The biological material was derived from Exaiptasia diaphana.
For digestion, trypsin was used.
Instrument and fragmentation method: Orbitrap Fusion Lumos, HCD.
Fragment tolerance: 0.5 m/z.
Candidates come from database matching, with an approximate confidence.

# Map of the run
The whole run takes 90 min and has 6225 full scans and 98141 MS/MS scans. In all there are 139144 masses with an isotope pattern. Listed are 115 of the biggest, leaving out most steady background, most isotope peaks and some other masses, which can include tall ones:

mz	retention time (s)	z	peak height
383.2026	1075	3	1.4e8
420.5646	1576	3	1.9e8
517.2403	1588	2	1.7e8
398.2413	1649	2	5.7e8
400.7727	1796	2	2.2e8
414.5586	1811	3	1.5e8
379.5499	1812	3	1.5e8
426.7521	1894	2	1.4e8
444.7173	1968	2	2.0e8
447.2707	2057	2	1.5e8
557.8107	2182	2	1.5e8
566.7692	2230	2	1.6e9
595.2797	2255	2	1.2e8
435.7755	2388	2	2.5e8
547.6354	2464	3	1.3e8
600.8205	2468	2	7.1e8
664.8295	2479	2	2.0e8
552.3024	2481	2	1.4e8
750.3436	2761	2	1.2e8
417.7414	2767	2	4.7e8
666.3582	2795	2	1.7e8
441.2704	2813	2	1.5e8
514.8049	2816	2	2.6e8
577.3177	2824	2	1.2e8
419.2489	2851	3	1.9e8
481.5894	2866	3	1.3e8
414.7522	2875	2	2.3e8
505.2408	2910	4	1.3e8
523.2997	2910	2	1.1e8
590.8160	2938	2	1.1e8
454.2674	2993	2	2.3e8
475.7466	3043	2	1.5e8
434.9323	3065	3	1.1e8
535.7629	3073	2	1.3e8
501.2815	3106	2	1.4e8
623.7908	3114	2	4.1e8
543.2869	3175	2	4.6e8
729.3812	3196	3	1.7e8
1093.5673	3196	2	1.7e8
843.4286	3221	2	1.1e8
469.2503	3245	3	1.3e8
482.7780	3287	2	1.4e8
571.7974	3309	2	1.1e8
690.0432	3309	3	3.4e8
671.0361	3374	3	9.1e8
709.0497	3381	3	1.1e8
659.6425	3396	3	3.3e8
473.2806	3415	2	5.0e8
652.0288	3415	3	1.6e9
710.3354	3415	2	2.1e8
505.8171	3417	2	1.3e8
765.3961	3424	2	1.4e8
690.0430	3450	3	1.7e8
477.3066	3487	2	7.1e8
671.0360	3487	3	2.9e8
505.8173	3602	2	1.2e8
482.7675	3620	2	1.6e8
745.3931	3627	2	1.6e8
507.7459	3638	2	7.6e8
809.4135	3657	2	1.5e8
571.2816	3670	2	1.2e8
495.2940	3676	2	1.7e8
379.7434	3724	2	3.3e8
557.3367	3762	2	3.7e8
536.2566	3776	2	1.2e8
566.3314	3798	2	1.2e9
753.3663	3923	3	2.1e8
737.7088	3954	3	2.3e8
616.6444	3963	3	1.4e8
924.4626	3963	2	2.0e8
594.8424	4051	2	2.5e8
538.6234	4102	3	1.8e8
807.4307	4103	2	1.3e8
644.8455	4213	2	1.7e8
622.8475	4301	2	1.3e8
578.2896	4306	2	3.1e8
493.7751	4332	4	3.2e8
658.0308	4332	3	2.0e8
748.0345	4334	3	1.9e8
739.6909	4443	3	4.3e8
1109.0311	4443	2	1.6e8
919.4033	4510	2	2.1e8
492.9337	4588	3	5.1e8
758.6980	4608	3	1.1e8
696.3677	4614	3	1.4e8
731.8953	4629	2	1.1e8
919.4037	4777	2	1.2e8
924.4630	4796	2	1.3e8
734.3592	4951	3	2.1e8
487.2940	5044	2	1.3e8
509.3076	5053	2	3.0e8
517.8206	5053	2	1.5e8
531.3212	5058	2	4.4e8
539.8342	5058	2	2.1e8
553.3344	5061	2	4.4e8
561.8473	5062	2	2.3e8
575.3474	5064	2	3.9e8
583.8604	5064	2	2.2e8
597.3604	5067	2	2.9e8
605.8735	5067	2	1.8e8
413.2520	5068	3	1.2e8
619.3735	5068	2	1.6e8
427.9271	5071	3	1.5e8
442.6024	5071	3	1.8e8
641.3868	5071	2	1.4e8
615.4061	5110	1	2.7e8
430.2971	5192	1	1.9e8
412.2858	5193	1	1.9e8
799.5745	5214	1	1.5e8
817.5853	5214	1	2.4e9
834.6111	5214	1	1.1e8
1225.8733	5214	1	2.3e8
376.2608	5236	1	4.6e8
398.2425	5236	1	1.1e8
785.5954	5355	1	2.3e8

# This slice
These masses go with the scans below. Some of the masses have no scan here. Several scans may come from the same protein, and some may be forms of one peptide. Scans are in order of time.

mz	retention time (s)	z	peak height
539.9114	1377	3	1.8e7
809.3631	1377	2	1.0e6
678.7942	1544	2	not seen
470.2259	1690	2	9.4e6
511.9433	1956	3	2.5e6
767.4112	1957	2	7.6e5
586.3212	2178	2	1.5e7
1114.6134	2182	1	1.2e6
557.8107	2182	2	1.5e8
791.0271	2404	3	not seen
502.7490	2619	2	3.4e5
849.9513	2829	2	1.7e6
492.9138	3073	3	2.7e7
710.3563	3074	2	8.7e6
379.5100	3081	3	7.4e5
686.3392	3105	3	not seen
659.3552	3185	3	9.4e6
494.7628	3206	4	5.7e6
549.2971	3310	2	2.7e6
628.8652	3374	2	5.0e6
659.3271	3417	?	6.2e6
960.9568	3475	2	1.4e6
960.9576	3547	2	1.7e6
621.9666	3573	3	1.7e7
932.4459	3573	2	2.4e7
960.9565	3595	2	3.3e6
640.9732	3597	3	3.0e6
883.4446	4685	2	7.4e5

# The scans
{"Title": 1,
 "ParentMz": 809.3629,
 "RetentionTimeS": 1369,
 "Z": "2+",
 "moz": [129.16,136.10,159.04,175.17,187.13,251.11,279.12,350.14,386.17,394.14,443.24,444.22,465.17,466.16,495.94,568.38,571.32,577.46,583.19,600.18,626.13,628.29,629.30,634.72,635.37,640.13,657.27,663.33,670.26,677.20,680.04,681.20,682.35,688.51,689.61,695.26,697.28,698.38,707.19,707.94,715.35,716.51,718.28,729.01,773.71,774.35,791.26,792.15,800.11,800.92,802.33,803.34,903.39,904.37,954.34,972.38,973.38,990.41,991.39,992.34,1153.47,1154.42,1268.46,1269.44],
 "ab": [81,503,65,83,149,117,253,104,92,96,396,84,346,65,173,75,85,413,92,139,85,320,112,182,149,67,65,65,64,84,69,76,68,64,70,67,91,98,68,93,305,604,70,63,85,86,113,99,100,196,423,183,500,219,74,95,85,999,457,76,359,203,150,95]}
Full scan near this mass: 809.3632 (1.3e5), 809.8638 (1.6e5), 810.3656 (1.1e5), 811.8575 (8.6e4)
Ion assignments:
  990.41 y10
  716.51 y13^2
  136.10 Imm-Y
  903.39 y9
  991.39 y10 isotope
  802.33 y8
  577.46 y11^2
  443.24 y4
  1153.47 y11
  465.17 b4
  628.29 y6 or b5
  715.35 y7
  904.37 y9 isotope
  1154.42 y11 isotope
  803.34 y8 isotope
  634.72 y12^2
  495.94 y10^2
  1268.46 y12
  187.13 b2
  600.18 a5
  350.14 b3
  698.38 y7-NH3
  972.38 b9-H2O or y10-H2O
  1269.44 y12 isotope
  386.17 y3
  697.28 b6-H2O
  773.71 y14^2
  571.32 y5
  444.22 y4 isotope
  175.17 y1
  568.38 y11-H2O^2
  159.04 a2
  466.16 b4 isotope
Match: ADYDYSTSSGKGPNR
Reliability: high, 99%

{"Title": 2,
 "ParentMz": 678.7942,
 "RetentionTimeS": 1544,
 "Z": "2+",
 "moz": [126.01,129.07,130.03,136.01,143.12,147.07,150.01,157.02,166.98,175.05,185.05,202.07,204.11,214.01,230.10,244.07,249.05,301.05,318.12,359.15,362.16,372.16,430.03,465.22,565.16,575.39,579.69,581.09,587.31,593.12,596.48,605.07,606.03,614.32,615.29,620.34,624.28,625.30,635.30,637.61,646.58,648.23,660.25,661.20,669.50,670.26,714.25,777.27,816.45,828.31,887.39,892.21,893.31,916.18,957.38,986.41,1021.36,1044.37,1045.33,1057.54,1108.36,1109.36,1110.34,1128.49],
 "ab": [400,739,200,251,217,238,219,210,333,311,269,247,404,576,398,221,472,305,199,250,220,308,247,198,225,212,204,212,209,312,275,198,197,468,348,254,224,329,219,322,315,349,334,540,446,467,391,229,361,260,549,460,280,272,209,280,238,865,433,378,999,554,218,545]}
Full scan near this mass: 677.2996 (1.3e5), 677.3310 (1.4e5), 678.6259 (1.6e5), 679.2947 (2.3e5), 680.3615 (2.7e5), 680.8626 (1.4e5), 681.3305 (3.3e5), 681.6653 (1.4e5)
Ion assignments:
  1108.36 y10
  1109.36 y10 isotope
  249.05 b2
  892.21 y8
  669.50 parent-H2O^2
  648.23 y6
  175.05 y1
  893.31 y8 isotope
  359.15 y3
  430.03 y4
  1021.36 y9
  777.27 y7
  157.02 y1-H2O
  318.12 b3-H2O
  465.22 b4
Match: TM[Oxidation]SEDEM[Oxidation]AAAIR
Reliability: high, 99%

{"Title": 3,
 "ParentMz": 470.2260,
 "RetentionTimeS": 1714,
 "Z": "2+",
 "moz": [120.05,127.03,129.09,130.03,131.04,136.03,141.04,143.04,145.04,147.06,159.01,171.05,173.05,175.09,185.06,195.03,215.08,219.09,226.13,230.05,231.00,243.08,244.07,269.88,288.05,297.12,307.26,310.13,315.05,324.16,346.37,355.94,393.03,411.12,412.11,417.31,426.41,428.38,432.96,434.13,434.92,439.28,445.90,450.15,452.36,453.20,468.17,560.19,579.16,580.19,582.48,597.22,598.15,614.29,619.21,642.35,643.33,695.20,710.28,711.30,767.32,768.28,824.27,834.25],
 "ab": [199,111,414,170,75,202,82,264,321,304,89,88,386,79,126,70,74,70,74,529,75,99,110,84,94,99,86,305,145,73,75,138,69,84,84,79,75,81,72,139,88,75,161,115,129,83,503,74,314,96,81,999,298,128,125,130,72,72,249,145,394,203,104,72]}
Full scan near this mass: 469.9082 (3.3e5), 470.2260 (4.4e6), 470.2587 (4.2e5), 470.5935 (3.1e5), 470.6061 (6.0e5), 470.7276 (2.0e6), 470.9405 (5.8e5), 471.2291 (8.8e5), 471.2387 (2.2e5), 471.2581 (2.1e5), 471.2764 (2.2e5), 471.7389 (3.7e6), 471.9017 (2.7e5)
Ion assignments:
  597.22 y5
  230.05 b3
  468.17 y4
  129.09 y1-H2O
  767.32 y7
  173.05 b2
  145.04 a2
  310.13 y2
  147.06 y1
  598.15 y5 isotope
  710.28 y6
  768.28 y7 isotope
  136.03 Imm-Y
  711.30 y6 isotope
  450.15 y4-H2O
  824.27 y8
  411.12 y3
Match: DGGLEGTYK
Reliability: high, 99%

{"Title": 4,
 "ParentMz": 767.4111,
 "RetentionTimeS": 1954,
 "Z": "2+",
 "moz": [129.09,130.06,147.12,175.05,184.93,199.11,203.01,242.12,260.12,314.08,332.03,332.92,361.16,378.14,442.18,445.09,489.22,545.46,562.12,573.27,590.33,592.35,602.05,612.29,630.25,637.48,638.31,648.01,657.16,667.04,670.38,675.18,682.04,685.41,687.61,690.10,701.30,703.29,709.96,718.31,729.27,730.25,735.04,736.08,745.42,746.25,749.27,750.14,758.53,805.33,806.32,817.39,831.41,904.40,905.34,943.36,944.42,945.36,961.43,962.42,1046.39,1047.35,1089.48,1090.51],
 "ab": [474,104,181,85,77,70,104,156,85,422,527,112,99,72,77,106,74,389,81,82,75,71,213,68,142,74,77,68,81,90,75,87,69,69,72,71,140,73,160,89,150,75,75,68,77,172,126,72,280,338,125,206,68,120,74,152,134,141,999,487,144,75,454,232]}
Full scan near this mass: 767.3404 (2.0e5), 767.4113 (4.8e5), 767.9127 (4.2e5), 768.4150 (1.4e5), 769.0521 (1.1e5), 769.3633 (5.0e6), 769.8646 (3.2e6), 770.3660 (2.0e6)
Ion assignments:
  961.43 y9
  332.03 b3
  962.42 y9 isotope
  129.09 y1-H2O
  1089.48 y10
  314.08 b3-H2O
  545.46 y10^2
  805.33 y7
  758.53 parent-H2O^2
  1090.51 y10 isotope
  602.05 y11^2
  147.12 y1
  709.96 y13^2
  242.12 y2-H2O
  943.36 y9-H2O
  729.27 b7
  630.25 b6
  701.30 y6-NH3 or a7
  806.32 y7 isotope
  904.40 y8
  445.09 b4
  203.01 b2
  361.16 y3
  718.31 y6
  175.05 a2
  260.12 y2
  573.27 b5 or y5-NH3
  184.93 b2-H2O
  730.25 b7 isotope
  590.33 y5
  489.22 y4
  905.34 y8 isotope
  612.29 b6-H2O
Match: DSEIKGVSQTQTLK
Reliability: high, 99%

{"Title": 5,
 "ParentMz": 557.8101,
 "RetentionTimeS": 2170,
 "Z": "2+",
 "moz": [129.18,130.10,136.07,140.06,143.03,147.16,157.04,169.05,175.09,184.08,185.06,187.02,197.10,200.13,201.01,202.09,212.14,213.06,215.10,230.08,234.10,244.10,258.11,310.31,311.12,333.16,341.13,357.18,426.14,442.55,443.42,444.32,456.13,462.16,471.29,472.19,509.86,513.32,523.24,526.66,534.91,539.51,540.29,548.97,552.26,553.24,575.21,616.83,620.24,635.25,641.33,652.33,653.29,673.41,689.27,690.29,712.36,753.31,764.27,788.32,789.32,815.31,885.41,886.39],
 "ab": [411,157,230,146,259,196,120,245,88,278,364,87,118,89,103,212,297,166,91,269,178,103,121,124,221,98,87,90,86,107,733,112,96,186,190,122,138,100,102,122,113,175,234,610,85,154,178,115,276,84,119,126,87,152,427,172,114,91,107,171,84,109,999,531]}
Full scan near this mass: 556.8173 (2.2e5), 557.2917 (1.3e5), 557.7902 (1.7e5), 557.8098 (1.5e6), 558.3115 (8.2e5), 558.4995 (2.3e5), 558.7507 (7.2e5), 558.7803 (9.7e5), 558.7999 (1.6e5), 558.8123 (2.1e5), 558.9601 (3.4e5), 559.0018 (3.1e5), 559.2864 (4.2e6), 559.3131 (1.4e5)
Ion assignments:
  885.41 y8
  443.42 y8^2
  548.97 parent-H2O^2
  886.39 y8 isotope
  689.27 y6
  230.08 b2
  540.29 b5
  202.09 a2
  147.16 y1
  462.16 y4
  234.10 y2
  575.21 y5
  690.29 y6 isotope
  788.32 y7
  764.27 b7-H2O
  333.16 y3
  426.14 b4
  635.25 b6-H2O
  789.32 y7 isotope
Match: QTPVNIEVSK
Reliability: high, 99%

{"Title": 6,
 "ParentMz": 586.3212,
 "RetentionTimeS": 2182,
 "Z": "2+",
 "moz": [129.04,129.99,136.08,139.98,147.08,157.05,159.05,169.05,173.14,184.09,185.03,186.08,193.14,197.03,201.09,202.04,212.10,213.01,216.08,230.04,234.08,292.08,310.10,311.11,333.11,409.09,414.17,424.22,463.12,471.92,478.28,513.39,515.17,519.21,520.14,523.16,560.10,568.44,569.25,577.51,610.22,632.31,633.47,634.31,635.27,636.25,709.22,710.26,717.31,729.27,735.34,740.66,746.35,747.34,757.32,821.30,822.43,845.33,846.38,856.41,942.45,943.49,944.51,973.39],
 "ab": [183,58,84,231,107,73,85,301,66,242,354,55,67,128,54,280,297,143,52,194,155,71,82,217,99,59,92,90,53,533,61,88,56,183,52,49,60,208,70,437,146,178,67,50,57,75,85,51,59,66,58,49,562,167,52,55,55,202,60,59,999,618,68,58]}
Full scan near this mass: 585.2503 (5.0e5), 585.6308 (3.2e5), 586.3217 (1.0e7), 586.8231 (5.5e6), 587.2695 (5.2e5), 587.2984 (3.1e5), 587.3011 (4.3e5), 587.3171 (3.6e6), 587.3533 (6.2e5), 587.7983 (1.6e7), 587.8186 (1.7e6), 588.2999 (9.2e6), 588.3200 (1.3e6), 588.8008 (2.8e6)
Compared with scan 5, the neutral mass is about 57.02 Da heavier. The peaks in common include that scan's b2, y1, y2 and y3. Moved by the same mass: scan 5's y4 to 519.21, y5 to 632.31, y6 to 746.35, y7 to 845.33, y8 to 942.45.
Ion assignments:
  942.45 y8
  943.49 y8 isotope
  746.35 y6
  471.92 y8^2
  577.51 parent-H2O^2
  212.10 b2-H2O
  202.04 a2
  845.33 y7
  230.04 b2
  129.04 y1-H2O
  519.21 y4
  632.31 y5
  747.34 y6 isotope
  234.08 y2
  147.08 y1
  333.11 y3
  414.17 y7-H2O^2
  310.10 b3-NH3
  636.25 b6-NH3
  633.47 y5 isotope
  729.27 y6-NH3
  846.38 y7 isotope
  409.09 b4-NH3
  635.27 b6-H2O
  822.43 b7-NH3
  821.30 b7-H2O
  216.08 y2-H2O
  520.14 y4 isotope
  523.16 b5-NH3
Match: QTPVNIE[Carbamidomethyl]VSK
Reliability: medium, 75%
Could also be: none of these - very low, 25%

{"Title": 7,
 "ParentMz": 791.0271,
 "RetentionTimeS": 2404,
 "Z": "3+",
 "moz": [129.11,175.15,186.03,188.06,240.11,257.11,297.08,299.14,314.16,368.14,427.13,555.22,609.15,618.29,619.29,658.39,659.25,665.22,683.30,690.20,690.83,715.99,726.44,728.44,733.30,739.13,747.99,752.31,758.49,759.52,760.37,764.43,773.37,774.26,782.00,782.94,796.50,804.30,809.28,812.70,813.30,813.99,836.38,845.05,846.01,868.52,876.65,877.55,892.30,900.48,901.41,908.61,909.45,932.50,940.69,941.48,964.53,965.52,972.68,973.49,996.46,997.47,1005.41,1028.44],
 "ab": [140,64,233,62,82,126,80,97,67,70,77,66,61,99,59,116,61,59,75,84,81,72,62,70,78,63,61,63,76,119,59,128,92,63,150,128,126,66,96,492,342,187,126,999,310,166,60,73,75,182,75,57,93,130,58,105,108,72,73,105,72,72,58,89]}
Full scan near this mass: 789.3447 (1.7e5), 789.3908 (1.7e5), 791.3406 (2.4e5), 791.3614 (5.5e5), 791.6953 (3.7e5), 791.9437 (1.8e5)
Ion assignments:
  845.05 y14^2
  868.52 b15-H2O^2
  796.50 y13^2
  618.29 y5
  299.14 b3
  690.20 y11^2
  733.30 y6
  427.13 b4
  683.30 b6
  555.22 b5
  175.15 y1
  747.99 y12^2
  665.22 b6-H2O
Match: [Acetyl]-AGQQQQPPDVEM[Oxidation]RDDEVSQR
Reliability: high, 99%

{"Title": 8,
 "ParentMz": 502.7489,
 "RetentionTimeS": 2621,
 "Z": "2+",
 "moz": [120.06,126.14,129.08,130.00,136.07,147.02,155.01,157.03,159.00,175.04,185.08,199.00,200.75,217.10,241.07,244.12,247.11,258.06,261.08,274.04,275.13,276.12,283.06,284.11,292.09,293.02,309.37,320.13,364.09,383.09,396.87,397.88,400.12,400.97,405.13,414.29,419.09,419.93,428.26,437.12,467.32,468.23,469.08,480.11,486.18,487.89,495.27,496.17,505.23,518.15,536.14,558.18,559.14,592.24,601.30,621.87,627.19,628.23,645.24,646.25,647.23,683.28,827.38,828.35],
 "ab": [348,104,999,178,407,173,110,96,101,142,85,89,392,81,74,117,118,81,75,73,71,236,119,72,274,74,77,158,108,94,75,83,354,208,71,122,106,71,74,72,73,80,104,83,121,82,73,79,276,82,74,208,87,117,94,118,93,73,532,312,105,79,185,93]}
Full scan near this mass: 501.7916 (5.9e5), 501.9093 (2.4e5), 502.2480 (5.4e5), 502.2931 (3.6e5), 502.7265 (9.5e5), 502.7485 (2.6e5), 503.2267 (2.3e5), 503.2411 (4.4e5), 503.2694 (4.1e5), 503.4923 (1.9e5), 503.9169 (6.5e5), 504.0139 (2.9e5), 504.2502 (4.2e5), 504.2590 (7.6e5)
Ion assignments: -
Match: unassigned

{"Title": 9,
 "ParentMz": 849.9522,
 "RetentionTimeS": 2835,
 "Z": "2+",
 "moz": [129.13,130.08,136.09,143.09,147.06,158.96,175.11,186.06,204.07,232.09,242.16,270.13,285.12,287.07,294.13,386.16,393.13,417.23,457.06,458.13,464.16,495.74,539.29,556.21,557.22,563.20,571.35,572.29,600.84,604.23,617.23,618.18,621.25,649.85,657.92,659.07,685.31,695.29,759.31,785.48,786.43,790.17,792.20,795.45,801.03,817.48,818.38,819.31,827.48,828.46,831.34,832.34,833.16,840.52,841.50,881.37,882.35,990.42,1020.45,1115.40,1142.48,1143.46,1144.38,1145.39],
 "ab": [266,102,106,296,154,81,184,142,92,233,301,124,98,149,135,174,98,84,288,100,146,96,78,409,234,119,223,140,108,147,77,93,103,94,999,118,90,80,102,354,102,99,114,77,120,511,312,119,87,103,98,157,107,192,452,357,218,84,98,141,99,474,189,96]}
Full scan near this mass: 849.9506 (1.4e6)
Ion assignments:
  657.92 y11^2
  1143.46 b9
  556.21 y5
  881.37 y8
  242.16 a2
  143.09 a1
  232.09 y2
  882.35 y8 isotope
  1144.38 b9 isotope
  175.11 y1
  270.13 b2
  600.84 y10^2
  136.09 Imm-Y
  1020.45 y9-NH3
  685.31 y6
  539.29 y5-NH3
Match: [Carbamidomethyl]-LVDNYRPVEPLNGR
Reliability: low, 55%
Could also be: none of these - low, 45%

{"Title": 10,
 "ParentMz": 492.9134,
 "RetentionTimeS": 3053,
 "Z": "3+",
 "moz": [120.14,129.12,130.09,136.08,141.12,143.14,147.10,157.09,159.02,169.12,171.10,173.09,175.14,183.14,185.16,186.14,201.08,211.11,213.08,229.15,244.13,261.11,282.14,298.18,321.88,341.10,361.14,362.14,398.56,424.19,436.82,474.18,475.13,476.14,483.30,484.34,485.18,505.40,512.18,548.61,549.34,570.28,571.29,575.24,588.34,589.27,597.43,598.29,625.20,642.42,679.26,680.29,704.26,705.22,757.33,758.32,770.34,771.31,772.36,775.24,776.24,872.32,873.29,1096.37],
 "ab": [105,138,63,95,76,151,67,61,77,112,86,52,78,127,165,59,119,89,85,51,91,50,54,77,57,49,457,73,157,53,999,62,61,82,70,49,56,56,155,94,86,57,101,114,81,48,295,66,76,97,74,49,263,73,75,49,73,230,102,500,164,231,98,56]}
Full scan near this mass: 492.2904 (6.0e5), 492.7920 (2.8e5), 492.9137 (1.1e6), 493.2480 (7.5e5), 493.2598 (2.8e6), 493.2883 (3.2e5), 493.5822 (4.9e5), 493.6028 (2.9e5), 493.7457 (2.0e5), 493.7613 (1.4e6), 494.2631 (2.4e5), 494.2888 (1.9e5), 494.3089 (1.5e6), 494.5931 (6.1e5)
Ion assignments:
  597.43 y9^2
  398.56 y9^3
  143.14 a2
  120.14 Imm-F
  136.08 Imm-Y
  548.61 y8^2
  171.10 b2
  588.34 y9-H2O^2
  175.14 y1
  679.26 y4
  157.09 y1-H2O
  570.28 b10^2
  505.40 y7^2
  485.18 y3
  1096.37 y8
Match: GLLPSNTDH[Carbamidomethyl]FYR
Reliability: low, 60%
Could also be: none of these - low, 40%

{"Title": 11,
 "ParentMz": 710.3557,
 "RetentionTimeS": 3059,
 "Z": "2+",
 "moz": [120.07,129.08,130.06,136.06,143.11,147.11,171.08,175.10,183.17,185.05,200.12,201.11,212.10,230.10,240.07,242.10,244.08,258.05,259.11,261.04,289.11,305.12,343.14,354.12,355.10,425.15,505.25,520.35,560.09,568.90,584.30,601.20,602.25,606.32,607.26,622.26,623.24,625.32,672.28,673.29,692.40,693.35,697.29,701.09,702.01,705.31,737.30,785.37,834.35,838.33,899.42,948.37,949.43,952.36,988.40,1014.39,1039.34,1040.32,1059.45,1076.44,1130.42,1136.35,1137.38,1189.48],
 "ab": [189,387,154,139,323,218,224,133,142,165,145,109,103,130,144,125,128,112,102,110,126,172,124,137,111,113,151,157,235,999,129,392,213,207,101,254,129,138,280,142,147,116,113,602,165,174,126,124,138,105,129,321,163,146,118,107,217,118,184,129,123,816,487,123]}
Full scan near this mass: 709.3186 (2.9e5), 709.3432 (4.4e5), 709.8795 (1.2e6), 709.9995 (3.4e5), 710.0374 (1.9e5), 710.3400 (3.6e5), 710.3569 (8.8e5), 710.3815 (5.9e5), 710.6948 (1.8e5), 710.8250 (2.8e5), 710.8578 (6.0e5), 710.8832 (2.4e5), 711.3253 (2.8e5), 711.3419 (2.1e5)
Ion assignments:
  568.90 y9^2
  1136.35 y9
  701.09 parent-H2O^2
  1137.38 y9 isotope
  143.11 a2
  622.26 y4
  171.08 b2
  1039.34 y8
  120.07 Imm-F
  520.35 y8^2
  952.36 y7
  136.06 Imm-Y
  625.32 y10^2
  175.10 y1
  623.24 y4 isotope
  737.30 y5
  1040.32 y8 isotope
  838.33 y6
Match: GLLPSNTDHFYR
Reliability: high, 99%

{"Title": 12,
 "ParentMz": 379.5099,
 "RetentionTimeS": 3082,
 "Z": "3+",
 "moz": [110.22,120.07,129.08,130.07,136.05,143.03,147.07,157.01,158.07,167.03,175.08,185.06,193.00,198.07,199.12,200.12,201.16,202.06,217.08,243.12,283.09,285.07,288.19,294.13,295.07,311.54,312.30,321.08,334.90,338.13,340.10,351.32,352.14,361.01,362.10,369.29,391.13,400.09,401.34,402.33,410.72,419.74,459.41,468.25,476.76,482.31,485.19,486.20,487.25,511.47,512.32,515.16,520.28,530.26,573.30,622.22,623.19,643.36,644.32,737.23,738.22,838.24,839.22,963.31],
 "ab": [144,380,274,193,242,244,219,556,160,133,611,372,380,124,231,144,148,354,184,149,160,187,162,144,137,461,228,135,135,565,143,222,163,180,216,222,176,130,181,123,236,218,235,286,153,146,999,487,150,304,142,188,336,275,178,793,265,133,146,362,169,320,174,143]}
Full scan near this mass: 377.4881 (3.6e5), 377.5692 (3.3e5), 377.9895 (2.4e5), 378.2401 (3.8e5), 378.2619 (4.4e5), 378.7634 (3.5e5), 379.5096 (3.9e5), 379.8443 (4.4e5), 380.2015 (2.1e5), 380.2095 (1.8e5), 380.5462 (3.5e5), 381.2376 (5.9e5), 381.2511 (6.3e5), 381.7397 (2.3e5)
Against scan 11, this peptide measures about 283.19 Da lighter. Recurring here: that scan's y1, y4, y5, y6 and y8^2.
Ion assignments:
  485.19 y3
  622.22 y4
  175.08 y1
  338.13 y2
  157.01 a2 or y1-H2O
  311.54 y4^2
  120.07 Imm-F
  185.06 b2
  737.23 y5
  520.28 y8^2
  838.24 y6
  623.19 y4 isotope
  136.05 Imm-Y
  369.29 y5^2
  419.74 y6^2
  515.16 b5
  391.13 b7-H2O^2
  839.22 y6 isotope
  738.22 y5 isotope
  476.76 y7^2
  243.12 y3^2
  321.08 y2-NH3
  167.03 b2-H2O
  400.09 b4 or b7^2
Match: PSNTDHFYR
Reliability: high, 99%

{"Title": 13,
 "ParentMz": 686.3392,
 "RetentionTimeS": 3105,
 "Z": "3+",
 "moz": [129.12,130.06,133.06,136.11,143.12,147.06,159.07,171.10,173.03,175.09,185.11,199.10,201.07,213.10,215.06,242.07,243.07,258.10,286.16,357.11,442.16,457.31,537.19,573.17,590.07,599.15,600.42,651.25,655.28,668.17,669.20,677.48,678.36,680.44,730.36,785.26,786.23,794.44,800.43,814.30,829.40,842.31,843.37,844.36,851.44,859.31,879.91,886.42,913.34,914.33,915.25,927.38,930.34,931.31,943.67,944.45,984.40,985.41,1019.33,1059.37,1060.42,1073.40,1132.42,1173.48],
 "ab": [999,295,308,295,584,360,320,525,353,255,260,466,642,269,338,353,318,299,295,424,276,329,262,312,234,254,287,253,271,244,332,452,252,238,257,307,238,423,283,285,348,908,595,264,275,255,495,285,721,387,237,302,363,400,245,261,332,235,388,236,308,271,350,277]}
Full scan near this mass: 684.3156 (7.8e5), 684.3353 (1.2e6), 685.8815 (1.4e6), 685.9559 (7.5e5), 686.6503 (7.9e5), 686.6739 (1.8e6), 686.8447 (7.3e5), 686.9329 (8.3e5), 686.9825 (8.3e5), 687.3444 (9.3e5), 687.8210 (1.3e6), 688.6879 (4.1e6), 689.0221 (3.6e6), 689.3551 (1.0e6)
Ion assignments:
  842.31 y8 or b8
  913.34 y9 or b9
  171.10 b2
  357.11 b4
  794.44 y15^2
  147.06 y1
  984.40 y10
  457.31 b9^2 or y9^2
  573.17 y11^2 or b11^2
  785.26 y7
  258.10 a3
  286.16 b3
  814.30 a8
  886.42 y17^2
  442.16 a5
  1073.40 b10
  537.19 b10^2
  730.36 y14^2
  599.15 y5 or b12-H2O^2
  943.67 y18^2
  668.17 y6-H2O
  680.44 parent-H2O^3
  985.41 y10 isotope
Match: GLDAIKDEAC[Carbamidomethyl]AAGVSHDISK
Reliability: high, 99%

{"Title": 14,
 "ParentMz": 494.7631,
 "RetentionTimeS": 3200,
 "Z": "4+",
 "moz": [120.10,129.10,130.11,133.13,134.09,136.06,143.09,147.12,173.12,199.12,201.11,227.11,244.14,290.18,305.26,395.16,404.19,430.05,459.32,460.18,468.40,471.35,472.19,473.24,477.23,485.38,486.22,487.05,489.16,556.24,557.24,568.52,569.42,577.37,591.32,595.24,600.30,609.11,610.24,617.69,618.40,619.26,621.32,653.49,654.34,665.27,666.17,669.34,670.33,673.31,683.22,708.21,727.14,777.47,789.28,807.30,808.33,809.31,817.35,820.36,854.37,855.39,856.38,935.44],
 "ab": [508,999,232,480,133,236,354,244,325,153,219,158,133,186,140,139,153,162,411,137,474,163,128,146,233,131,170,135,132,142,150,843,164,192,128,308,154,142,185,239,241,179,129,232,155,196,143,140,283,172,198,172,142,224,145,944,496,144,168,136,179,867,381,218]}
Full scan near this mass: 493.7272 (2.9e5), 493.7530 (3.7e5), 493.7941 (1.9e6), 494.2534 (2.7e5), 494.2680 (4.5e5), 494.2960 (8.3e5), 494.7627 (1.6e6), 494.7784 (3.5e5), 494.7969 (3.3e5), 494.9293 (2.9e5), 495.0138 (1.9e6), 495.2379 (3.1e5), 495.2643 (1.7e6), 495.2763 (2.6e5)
Ion assignments:
  129.10 y1-H2O
  807.30 y7
  568.52 y10^2
  120.10 Imm-F
  808.33 y7 isotope
  468.40 y8^2
  595.24 y5
  147.12 y1
  617.69 y11^2
  477.23 y4-NH3
  653.49 y12^2
  777.47 y14^2
  201.11 a2
  935.44 y8
  727.14 y13^2
Match: NNGHTFAVTVKPDTFSIK
Reliability: high, 99%

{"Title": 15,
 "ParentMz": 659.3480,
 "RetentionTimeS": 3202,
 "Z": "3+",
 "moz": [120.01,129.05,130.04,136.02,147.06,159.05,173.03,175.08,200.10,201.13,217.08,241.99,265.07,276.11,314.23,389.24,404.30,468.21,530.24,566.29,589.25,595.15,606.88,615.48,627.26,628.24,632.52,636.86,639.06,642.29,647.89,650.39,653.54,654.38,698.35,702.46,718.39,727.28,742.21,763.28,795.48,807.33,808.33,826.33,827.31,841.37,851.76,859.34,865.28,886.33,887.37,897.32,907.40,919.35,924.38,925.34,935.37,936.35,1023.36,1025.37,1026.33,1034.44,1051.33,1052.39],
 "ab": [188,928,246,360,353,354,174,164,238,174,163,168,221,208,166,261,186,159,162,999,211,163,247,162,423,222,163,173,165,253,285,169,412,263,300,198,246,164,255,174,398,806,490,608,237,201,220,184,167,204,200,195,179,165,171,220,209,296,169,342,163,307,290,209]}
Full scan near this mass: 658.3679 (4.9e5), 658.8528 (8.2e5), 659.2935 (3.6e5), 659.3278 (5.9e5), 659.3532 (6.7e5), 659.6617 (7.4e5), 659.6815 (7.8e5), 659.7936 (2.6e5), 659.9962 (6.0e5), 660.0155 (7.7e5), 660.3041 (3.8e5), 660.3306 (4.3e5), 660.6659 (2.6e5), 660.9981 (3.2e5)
Same neutral mass as scan 14, in a different charge state and at about the same time. The peaks in common include that scan's y1, y5, y7, y8, y8^2 and y13^2.
Ion assignments:
  129.05 y1-H2O
  807.33 y7
  808.33 y7 isotope
  147.06 y1
  1034.44 y9
  742.21 b7
  935.37 y8
  841.37 b8
  120.01 Imm-F
  404.30 y7^2
  859.34 b16^2
  924.38 b9-H2O
  727.28 y13^2
  595.15 y5
  468.21 y8^2
Match: NNGHTFAVTVKPDTFSIK
Reliability: high, 99%

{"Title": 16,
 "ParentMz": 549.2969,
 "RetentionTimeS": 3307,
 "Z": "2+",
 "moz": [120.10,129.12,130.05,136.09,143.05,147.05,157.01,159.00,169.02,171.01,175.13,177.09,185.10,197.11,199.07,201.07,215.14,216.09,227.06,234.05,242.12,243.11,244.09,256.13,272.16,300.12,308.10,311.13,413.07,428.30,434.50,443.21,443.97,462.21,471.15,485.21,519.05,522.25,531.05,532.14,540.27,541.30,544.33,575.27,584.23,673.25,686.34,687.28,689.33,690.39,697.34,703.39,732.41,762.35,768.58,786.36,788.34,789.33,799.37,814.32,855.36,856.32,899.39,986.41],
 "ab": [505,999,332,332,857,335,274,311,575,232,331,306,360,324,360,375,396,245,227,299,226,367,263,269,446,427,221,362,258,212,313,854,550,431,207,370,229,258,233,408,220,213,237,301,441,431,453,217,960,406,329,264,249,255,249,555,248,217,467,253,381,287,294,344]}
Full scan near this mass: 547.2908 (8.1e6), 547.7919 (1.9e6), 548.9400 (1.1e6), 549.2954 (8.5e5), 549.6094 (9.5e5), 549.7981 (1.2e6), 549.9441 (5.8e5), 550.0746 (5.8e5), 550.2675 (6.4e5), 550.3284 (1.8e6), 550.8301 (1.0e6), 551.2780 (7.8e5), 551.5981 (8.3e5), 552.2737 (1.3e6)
Against scan 5, this peptide measures about 17.03 Da lighter. Shared peaks include that scan's y1, y2, y4, y5, y6, y7 and y8^2.
Ion assignments:
  129.12 y1-H2O
  689.33 y6
  443.21 y8^2
  462.21 y4
  690.39 y6 isotope
  185.10 a2
  986.41 y9
  147.05 y1
  575.27 y5
  234.05 y2
  788.34 y7
  540.27 parent-H2O^2
Match: [Gln->pyro-Glu]-QTPVNIEVSK
Reliability: high, 99%

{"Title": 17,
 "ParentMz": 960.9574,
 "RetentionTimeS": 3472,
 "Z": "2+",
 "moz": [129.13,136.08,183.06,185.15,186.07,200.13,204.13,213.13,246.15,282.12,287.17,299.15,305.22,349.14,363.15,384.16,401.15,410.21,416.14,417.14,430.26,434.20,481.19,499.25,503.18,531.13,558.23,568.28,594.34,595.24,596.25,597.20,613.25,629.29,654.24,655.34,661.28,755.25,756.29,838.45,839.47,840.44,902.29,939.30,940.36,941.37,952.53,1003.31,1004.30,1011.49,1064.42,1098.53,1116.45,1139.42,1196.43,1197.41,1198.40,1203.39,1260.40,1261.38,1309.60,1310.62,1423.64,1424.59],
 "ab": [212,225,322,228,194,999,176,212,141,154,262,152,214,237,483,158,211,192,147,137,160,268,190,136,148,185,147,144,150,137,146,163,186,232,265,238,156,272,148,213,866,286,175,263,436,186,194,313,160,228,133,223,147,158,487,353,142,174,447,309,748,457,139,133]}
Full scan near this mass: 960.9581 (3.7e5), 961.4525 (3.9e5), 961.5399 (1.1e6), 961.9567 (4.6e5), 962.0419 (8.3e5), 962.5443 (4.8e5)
Ion assignments: -
Match: unassigned

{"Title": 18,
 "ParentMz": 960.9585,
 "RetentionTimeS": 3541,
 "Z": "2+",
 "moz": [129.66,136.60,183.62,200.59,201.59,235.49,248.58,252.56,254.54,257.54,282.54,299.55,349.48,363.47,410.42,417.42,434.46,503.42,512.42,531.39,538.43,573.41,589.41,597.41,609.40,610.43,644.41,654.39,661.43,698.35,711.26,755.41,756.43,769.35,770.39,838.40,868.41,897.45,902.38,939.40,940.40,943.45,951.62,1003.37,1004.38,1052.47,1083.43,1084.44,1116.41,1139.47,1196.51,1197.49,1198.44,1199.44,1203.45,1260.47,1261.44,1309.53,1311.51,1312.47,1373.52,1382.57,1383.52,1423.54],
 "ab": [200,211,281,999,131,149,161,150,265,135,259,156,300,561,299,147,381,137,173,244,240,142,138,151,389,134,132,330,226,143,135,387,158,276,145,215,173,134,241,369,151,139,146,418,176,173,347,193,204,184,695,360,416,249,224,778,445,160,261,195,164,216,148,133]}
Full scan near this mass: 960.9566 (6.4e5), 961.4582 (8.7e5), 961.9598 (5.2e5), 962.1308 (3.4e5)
Ion assignments:
  1260.47 y11
  363.47 b3
  1261.44 y11 isotope
  1003.37 y8
  755.41 y6
  434.46 y3 or b4
  654.39 y5
  531.39 b5-NH3
  902.38 y7
  661.43 b6
  1203.45 y10
  1116.41 y9
  1004.38 y8 isotope
  1373.52 y12
  756.43 y6 isotope
  597.41 y4
  417.42 b4-NH3 or y3-NH3
  644.41 b6-NH3
Match: AQYANLGSLTM[Oxidation]TGYE[Carbamidomethyl]TK
Reliability: medium, 70%
Could also be: none of these - very low, 30%

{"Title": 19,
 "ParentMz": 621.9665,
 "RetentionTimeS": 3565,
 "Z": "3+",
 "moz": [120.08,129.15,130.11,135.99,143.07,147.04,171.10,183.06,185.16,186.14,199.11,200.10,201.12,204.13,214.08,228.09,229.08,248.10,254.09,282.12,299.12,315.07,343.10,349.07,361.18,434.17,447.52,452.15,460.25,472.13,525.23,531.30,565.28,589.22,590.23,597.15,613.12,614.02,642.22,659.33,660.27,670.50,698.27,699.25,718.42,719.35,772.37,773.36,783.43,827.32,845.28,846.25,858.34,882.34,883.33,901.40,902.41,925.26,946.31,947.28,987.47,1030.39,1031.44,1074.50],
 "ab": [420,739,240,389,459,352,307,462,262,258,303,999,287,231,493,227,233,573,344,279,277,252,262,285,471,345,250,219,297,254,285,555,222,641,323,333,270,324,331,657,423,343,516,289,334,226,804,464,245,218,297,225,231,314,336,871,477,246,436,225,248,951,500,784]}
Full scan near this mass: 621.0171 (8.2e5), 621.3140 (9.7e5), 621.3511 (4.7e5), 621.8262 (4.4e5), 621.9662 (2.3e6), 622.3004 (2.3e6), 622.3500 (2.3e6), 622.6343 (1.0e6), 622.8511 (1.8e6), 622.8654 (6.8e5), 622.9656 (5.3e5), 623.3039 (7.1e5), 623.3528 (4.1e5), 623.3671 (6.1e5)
Ion assignments:
  200.10 b2
  248.10 y2
  698.27 y6
  183.06 b2-NH3
  946.31 y8
  135.99 Imm-Y
  147.04 y1
  434.17 b4
  718.42 b7
  597.15 y5
  845.28 y7
  699.25 y6 isotope
  299.12 y5^2
  947.28 y8 isotope
  827.32 y7-H2O
Match: AQYANLGSLTM[Oxidation]TGYETK
Reliability: high, 99%

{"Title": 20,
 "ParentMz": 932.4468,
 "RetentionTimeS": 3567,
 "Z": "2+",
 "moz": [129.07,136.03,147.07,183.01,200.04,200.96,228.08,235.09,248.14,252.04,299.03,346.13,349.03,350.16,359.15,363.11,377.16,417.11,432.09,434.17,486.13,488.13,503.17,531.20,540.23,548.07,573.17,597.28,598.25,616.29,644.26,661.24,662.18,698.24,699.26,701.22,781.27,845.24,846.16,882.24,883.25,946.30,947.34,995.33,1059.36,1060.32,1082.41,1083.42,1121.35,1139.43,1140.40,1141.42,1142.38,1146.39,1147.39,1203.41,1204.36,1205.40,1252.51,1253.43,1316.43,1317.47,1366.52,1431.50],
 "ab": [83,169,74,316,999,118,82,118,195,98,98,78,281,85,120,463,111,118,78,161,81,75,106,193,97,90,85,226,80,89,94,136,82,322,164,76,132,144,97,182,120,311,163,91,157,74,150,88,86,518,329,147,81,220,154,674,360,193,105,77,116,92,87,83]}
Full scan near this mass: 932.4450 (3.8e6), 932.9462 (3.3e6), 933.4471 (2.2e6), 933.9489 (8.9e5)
The same neutral mass as scan 19, in a different charge state and at about the same time. The peaks in common include that scan's b2, b4, y1, y2, y5, y6, y7 and y8.
Ion assignments:
  200.04 b2
  1203.41 y11
  363.11 b3
  1204.36 y11 isotope
  698.24 y6
  183.01 b2-NH3
  946.30 y8
  597.28 y5
  1146.39 y10
  248.14 y2
  531.20 b5-NH3
  136.03 Imm-Y
  699.26 y6 isotope
  947.34 y8 isotope
  434.17 b4
  1059.36 y9
  1147.39 y10 isotope
  845.24 y7
  661.24 b6
  359.15 y3-H2O
  417.11 b4-NH3
  1316.43 y12
  377.16 y3
  540.23 y4
  846.16 y7 isotope
  644.26 b6-NH3
  1317.47 y12 isotope
  548.07 b5
  129.07 y1-H2O
  598.25 y5 isotope
  346.13 b3-NH3
  701.22 b7-NH3
  1060.32 y9 isotope
  147.07 y1
Match: AQYANLGSLTM[Oxidation]TGYETK
Reliability: high, 99%

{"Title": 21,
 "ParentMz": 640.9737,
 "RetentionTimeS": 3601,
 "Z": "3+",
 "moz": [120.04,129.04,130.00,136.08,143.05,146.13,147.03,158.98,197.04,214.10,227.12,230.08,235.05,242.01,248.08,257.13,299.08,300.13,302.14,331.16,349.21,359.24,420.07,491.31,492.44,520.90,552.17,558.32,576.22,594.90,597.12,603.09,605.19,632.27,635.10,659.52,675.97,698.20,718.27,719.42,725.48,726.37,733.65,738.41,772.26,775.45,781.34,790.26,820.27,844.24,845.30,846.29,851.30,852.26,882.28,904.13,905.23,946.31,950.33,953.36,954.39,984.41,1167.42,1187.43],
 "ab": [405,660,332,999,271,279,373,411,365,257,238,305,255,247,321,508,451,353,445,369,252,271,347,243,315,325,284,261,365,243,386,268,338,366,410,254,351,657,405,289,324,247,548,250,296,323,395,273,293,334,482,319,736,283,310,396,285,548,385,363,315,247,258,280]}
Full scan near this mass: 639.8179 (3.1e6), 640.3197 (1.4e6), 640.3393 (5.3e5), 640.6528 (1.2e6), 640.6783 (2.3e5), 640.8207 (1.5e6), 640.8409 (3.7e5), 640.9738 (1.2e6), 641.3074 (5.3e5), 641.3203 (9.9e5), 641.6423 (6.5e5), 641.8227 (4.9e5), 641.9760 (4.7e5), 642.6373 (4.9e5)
Against scan 20, this peptide measures about 57.02 Da heavier. The peaks in common include scan 20's y1, y2, y5, y6, y7 and y8. Shifted by that mass: that scan's b2 to 257.13, b3 to 420.07, b5 to 605.19, b6 to 718.27.
Ion assignments:
  136.08 Imm-Y
  129.04 b1 or y1-H2O
  698.20 y6
  946.31 y8
  257.13 b2
  845.30 y7
  299.08 y5^2
  635.10 parent-H2O^3
  718.27 b6
  597.12 y5
  147.03 y1
  420.07 b3
  605.19 b5
  775.45 b7
  248.08 y2
  846.29 y7 isotope
Match: [Carbamidomethyl]-AQYANLGSLTM[Oxidation]TGYETK
Reliability: fairly high, 85%
Could also be: none of these - very low, 15%

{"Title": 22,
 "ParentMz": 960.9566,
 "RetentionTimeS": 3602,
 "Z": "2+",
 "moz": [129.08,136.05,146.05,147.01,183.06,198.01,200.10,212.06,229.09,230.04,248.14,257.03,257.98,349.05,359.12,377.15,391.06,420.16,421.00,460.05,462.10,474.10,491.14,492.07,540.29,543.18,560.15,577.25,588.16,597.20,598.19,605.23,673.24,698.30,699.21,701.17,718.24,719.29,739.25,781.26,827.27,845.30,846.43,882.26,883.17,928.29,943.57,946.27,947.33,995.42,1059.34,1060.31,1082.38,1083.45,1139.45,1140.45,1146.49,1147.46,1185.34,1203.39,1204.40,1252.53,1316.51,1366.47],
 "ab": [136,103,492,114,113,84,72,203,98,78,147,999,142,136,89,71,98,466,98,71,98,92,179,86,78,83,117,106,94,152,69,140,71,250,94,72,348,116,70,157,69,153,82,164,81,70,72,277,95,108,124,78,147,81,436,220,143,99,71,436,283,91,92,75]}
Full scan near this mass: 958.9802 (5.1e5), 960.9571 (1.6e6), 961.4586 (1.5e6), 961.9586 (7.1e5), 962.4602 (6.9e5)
The same neutral mass as scan 21, in a different charge state and at about the same time. The peaks in common include that scan's b5, b6, y1, y2, y5, y6, y7 and y8.
Ion assignments:
  257.03 b2
  420.16 b3
  1203.39 y11
  718.24 b6
  1204.40 y11 isotope
  946.27 y8
  698.30 y6
  491.14 b4
  845.30 y7
  597.20 y5
  248.14 y2
  1146.49 y10
  605.23 b5
  129.08 b1
  1059.34 y9
  719.29 b6 isotope
  147.01 y1
  577.25 a5
  136.05 Imm-Y
  1147.46 y10 isotope
  229.09 a2
  421.00 b3 isotope
  947.33 y8 isotope
  588.16 b5-NH3
  699.21 y6 isotope
  1316.51 y12
  474.10 b4-NH3
  359.12 y3-H2O
  846.43 y7 isotope
  540.29 y4
  1060.31 y9 isotope
  701.17 b6-NH3
  377.15 y3
  1185.34 y11-H2O
  928.29 y8-H2O
  827.27 y7-H2O
  598.19 y5 isotope
Match: [Carbamidomethyl]-AQYANLGSLTM[Oxidation]TGYETK
Reliability: medium, 80%
Could also be: none of these - very low, 20%

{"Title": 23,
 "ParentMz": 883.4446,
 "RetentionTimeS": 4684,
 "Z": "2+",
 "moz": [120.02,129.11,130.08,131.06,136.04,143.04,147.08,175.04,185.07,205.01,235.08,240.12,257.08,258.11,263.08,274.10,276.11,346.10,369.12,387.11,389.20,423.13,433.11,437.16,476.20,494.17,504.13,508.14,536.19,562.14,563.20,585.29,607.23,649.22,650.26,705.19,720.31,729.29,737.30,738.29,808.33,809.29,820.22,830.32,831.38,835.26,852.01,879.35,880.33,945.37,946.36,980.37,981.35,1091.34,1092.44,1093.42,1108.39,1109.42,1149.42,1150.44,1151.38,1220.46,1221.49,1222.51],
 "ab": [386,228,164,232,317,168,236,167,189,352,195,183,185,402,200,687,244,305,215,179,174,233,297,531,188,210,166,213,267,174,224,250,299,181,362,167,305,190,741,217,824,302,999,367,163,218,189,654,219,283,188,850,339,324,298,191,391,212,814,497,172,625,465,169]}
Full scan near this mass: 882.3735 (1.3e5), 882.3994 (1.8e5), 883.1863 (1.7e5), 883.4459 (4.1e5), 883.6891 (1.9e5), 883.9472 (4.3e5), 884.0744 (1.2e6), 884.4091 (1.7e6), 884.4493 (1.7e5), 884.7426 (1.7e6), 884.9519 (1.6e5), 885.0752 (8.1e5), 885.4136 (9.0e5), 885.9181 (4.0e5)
Ion assignments:
  1149.42 y11
  1220.46 y12
  1150.44 y11 isotope
  1221.49 y12 isotope
  120.02 Imm-F
  830.32 y8
  205.01 b2
  433.11 b4
  945.37 y9
  585.29 y5
  946.36 y9 isotope
  175.04 y1
  831.38 y8 isotope
Match: GM[Oxidation]LDIAGFDSSAPSIIR
Reliability: fairly high, 90%

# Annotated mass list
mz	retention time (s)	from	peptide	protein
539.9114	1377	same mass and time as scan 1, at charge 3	ADYDYSTSSGKGPNR	Carbonic anhydrase (A0A913WTA9)
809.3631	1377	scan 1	ADYDYSTSSGKGPNR	Carbonic anhydrase (A0A913WTA9)
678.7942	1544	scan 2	TM[Oxidation]SEDEM[Oxidation]AAAIR	TROVE domain-containing protein (A0A913XWV1)
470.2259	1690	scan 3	DGGLEGTYK	Carbonic anhydrase (A0A913WTA9)
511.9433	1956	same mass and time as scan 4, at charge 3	DSEIKGVSQTQTLK	Carbonic anhydrase (A0A913WTA9)
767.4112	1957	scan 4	DSEIKGVSQTQTLK	Carbonic anhydrase (A0A913WTA9)
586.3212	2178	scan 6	QTPVNIE[Carbamidomethyl]VSK (uncertain)	Carbonic anhydrase (A0A913WTA9), if the peptide is right
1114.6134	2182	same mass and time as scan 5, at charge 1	QTPVNIEVSK	Carbonic anhydrase (A0A913WTA9)
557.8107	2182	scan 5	QTPVNIEVSK	Carbonic anhydrase (A0A913WTA9)
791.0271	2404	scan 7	[Acetyl]-AGQQQQPPDVEM[Oxidation]RDDEVSQR	TROVE domain-containing protein (A0A913XWV1)
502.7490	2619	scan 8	unknown	-
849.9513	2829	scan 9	[Carbamidomethyl]-LVDNYRPVEPLNGR (uncertain)	Carbonic anhydrase (A0A913WTA9), if the peptide is right
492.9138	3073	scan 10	GLLPSNTDH[Carbamidomethyl]FYR (uncertain)	Carbonic anhydrase (A0A913WTA9), if the peptide is right
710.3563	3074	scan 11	GLLPSNTDHFYR	Carbonic anhydrase (A0A913WTA9)
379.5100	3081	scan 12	PSNTDHFYR	Carbonic anhydrase (A0A913WTA9)
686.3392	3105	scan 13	GLDAIKDEAC[Carbamidomethyl]AAGVSHDISK	TROVE domain-containing protein (A0A913XWV1)
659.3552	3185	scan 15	NNGHTFAVTVKPDTFSIK	Carbonic anhydrase (A0A913WTA9)
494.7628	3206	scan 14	NNGHTFAVTVKPDTFSIK	Carbonic anhydrase (A0A913WTA9)
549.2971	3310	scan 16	[Gln->pyro-Glu]-QTPVNIEVSK	Carbonic anhydrase (A0A913WTA9)
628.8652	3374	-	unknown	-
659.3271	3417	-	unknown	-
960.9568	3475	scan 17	unknown	-
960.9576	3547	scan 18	AQYANLGSLTM[Oxidation]TGYE[Carbamidomethyl]TK (uncertain)	Carbonic anhydrase (A0A913WTA9), if the peptide is right
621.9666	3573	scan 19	AQYANLGSLTM[Oxidation]TGYETK	Carbonic anhydrase (A0A913WTA9)
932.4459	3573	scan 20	AQYANLGSLTM[Oxidation]TGYETK	Carbonic anhydrase (A0A913WTA9)
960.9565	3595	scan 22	[Carbamidomethyl]-AQYANLGSLTM[Oxidation]TGYETK (uncertain)	Carbonic anhydrase (A0A913WTA9), if the peptide is right
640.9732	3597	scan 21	[Carbamidomethyl]-AQYANLGSLTM[Oxidation]TGYETK	Carbonic anhydrase (A0A913WTA9)
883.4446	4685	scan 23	GM[Oxidation]LDIAGFDSSAPSIIR	TROVE domain-containing protein (A0A913XWV1)

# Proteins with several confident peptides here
- Scans 1, 3, 4, 5, 11, 12, 14, 15, 16, 19, 20 and 21: 8 peptides of Carbonic anhydrase (A0A913WTA9). These scans cover residues 63-77, 91-117, 124-150 and 231-256 of its 356 residues. Scans 6, 9, 10, 18 and 22 may belong here too.
- Scans 2, 7, 13 and 23: 4 peptides of TROVE domain-containing protein (A0A913XWV1). These scans cover residues 2-21, 216-235, 248-259 and 527-543 of its 550 residues.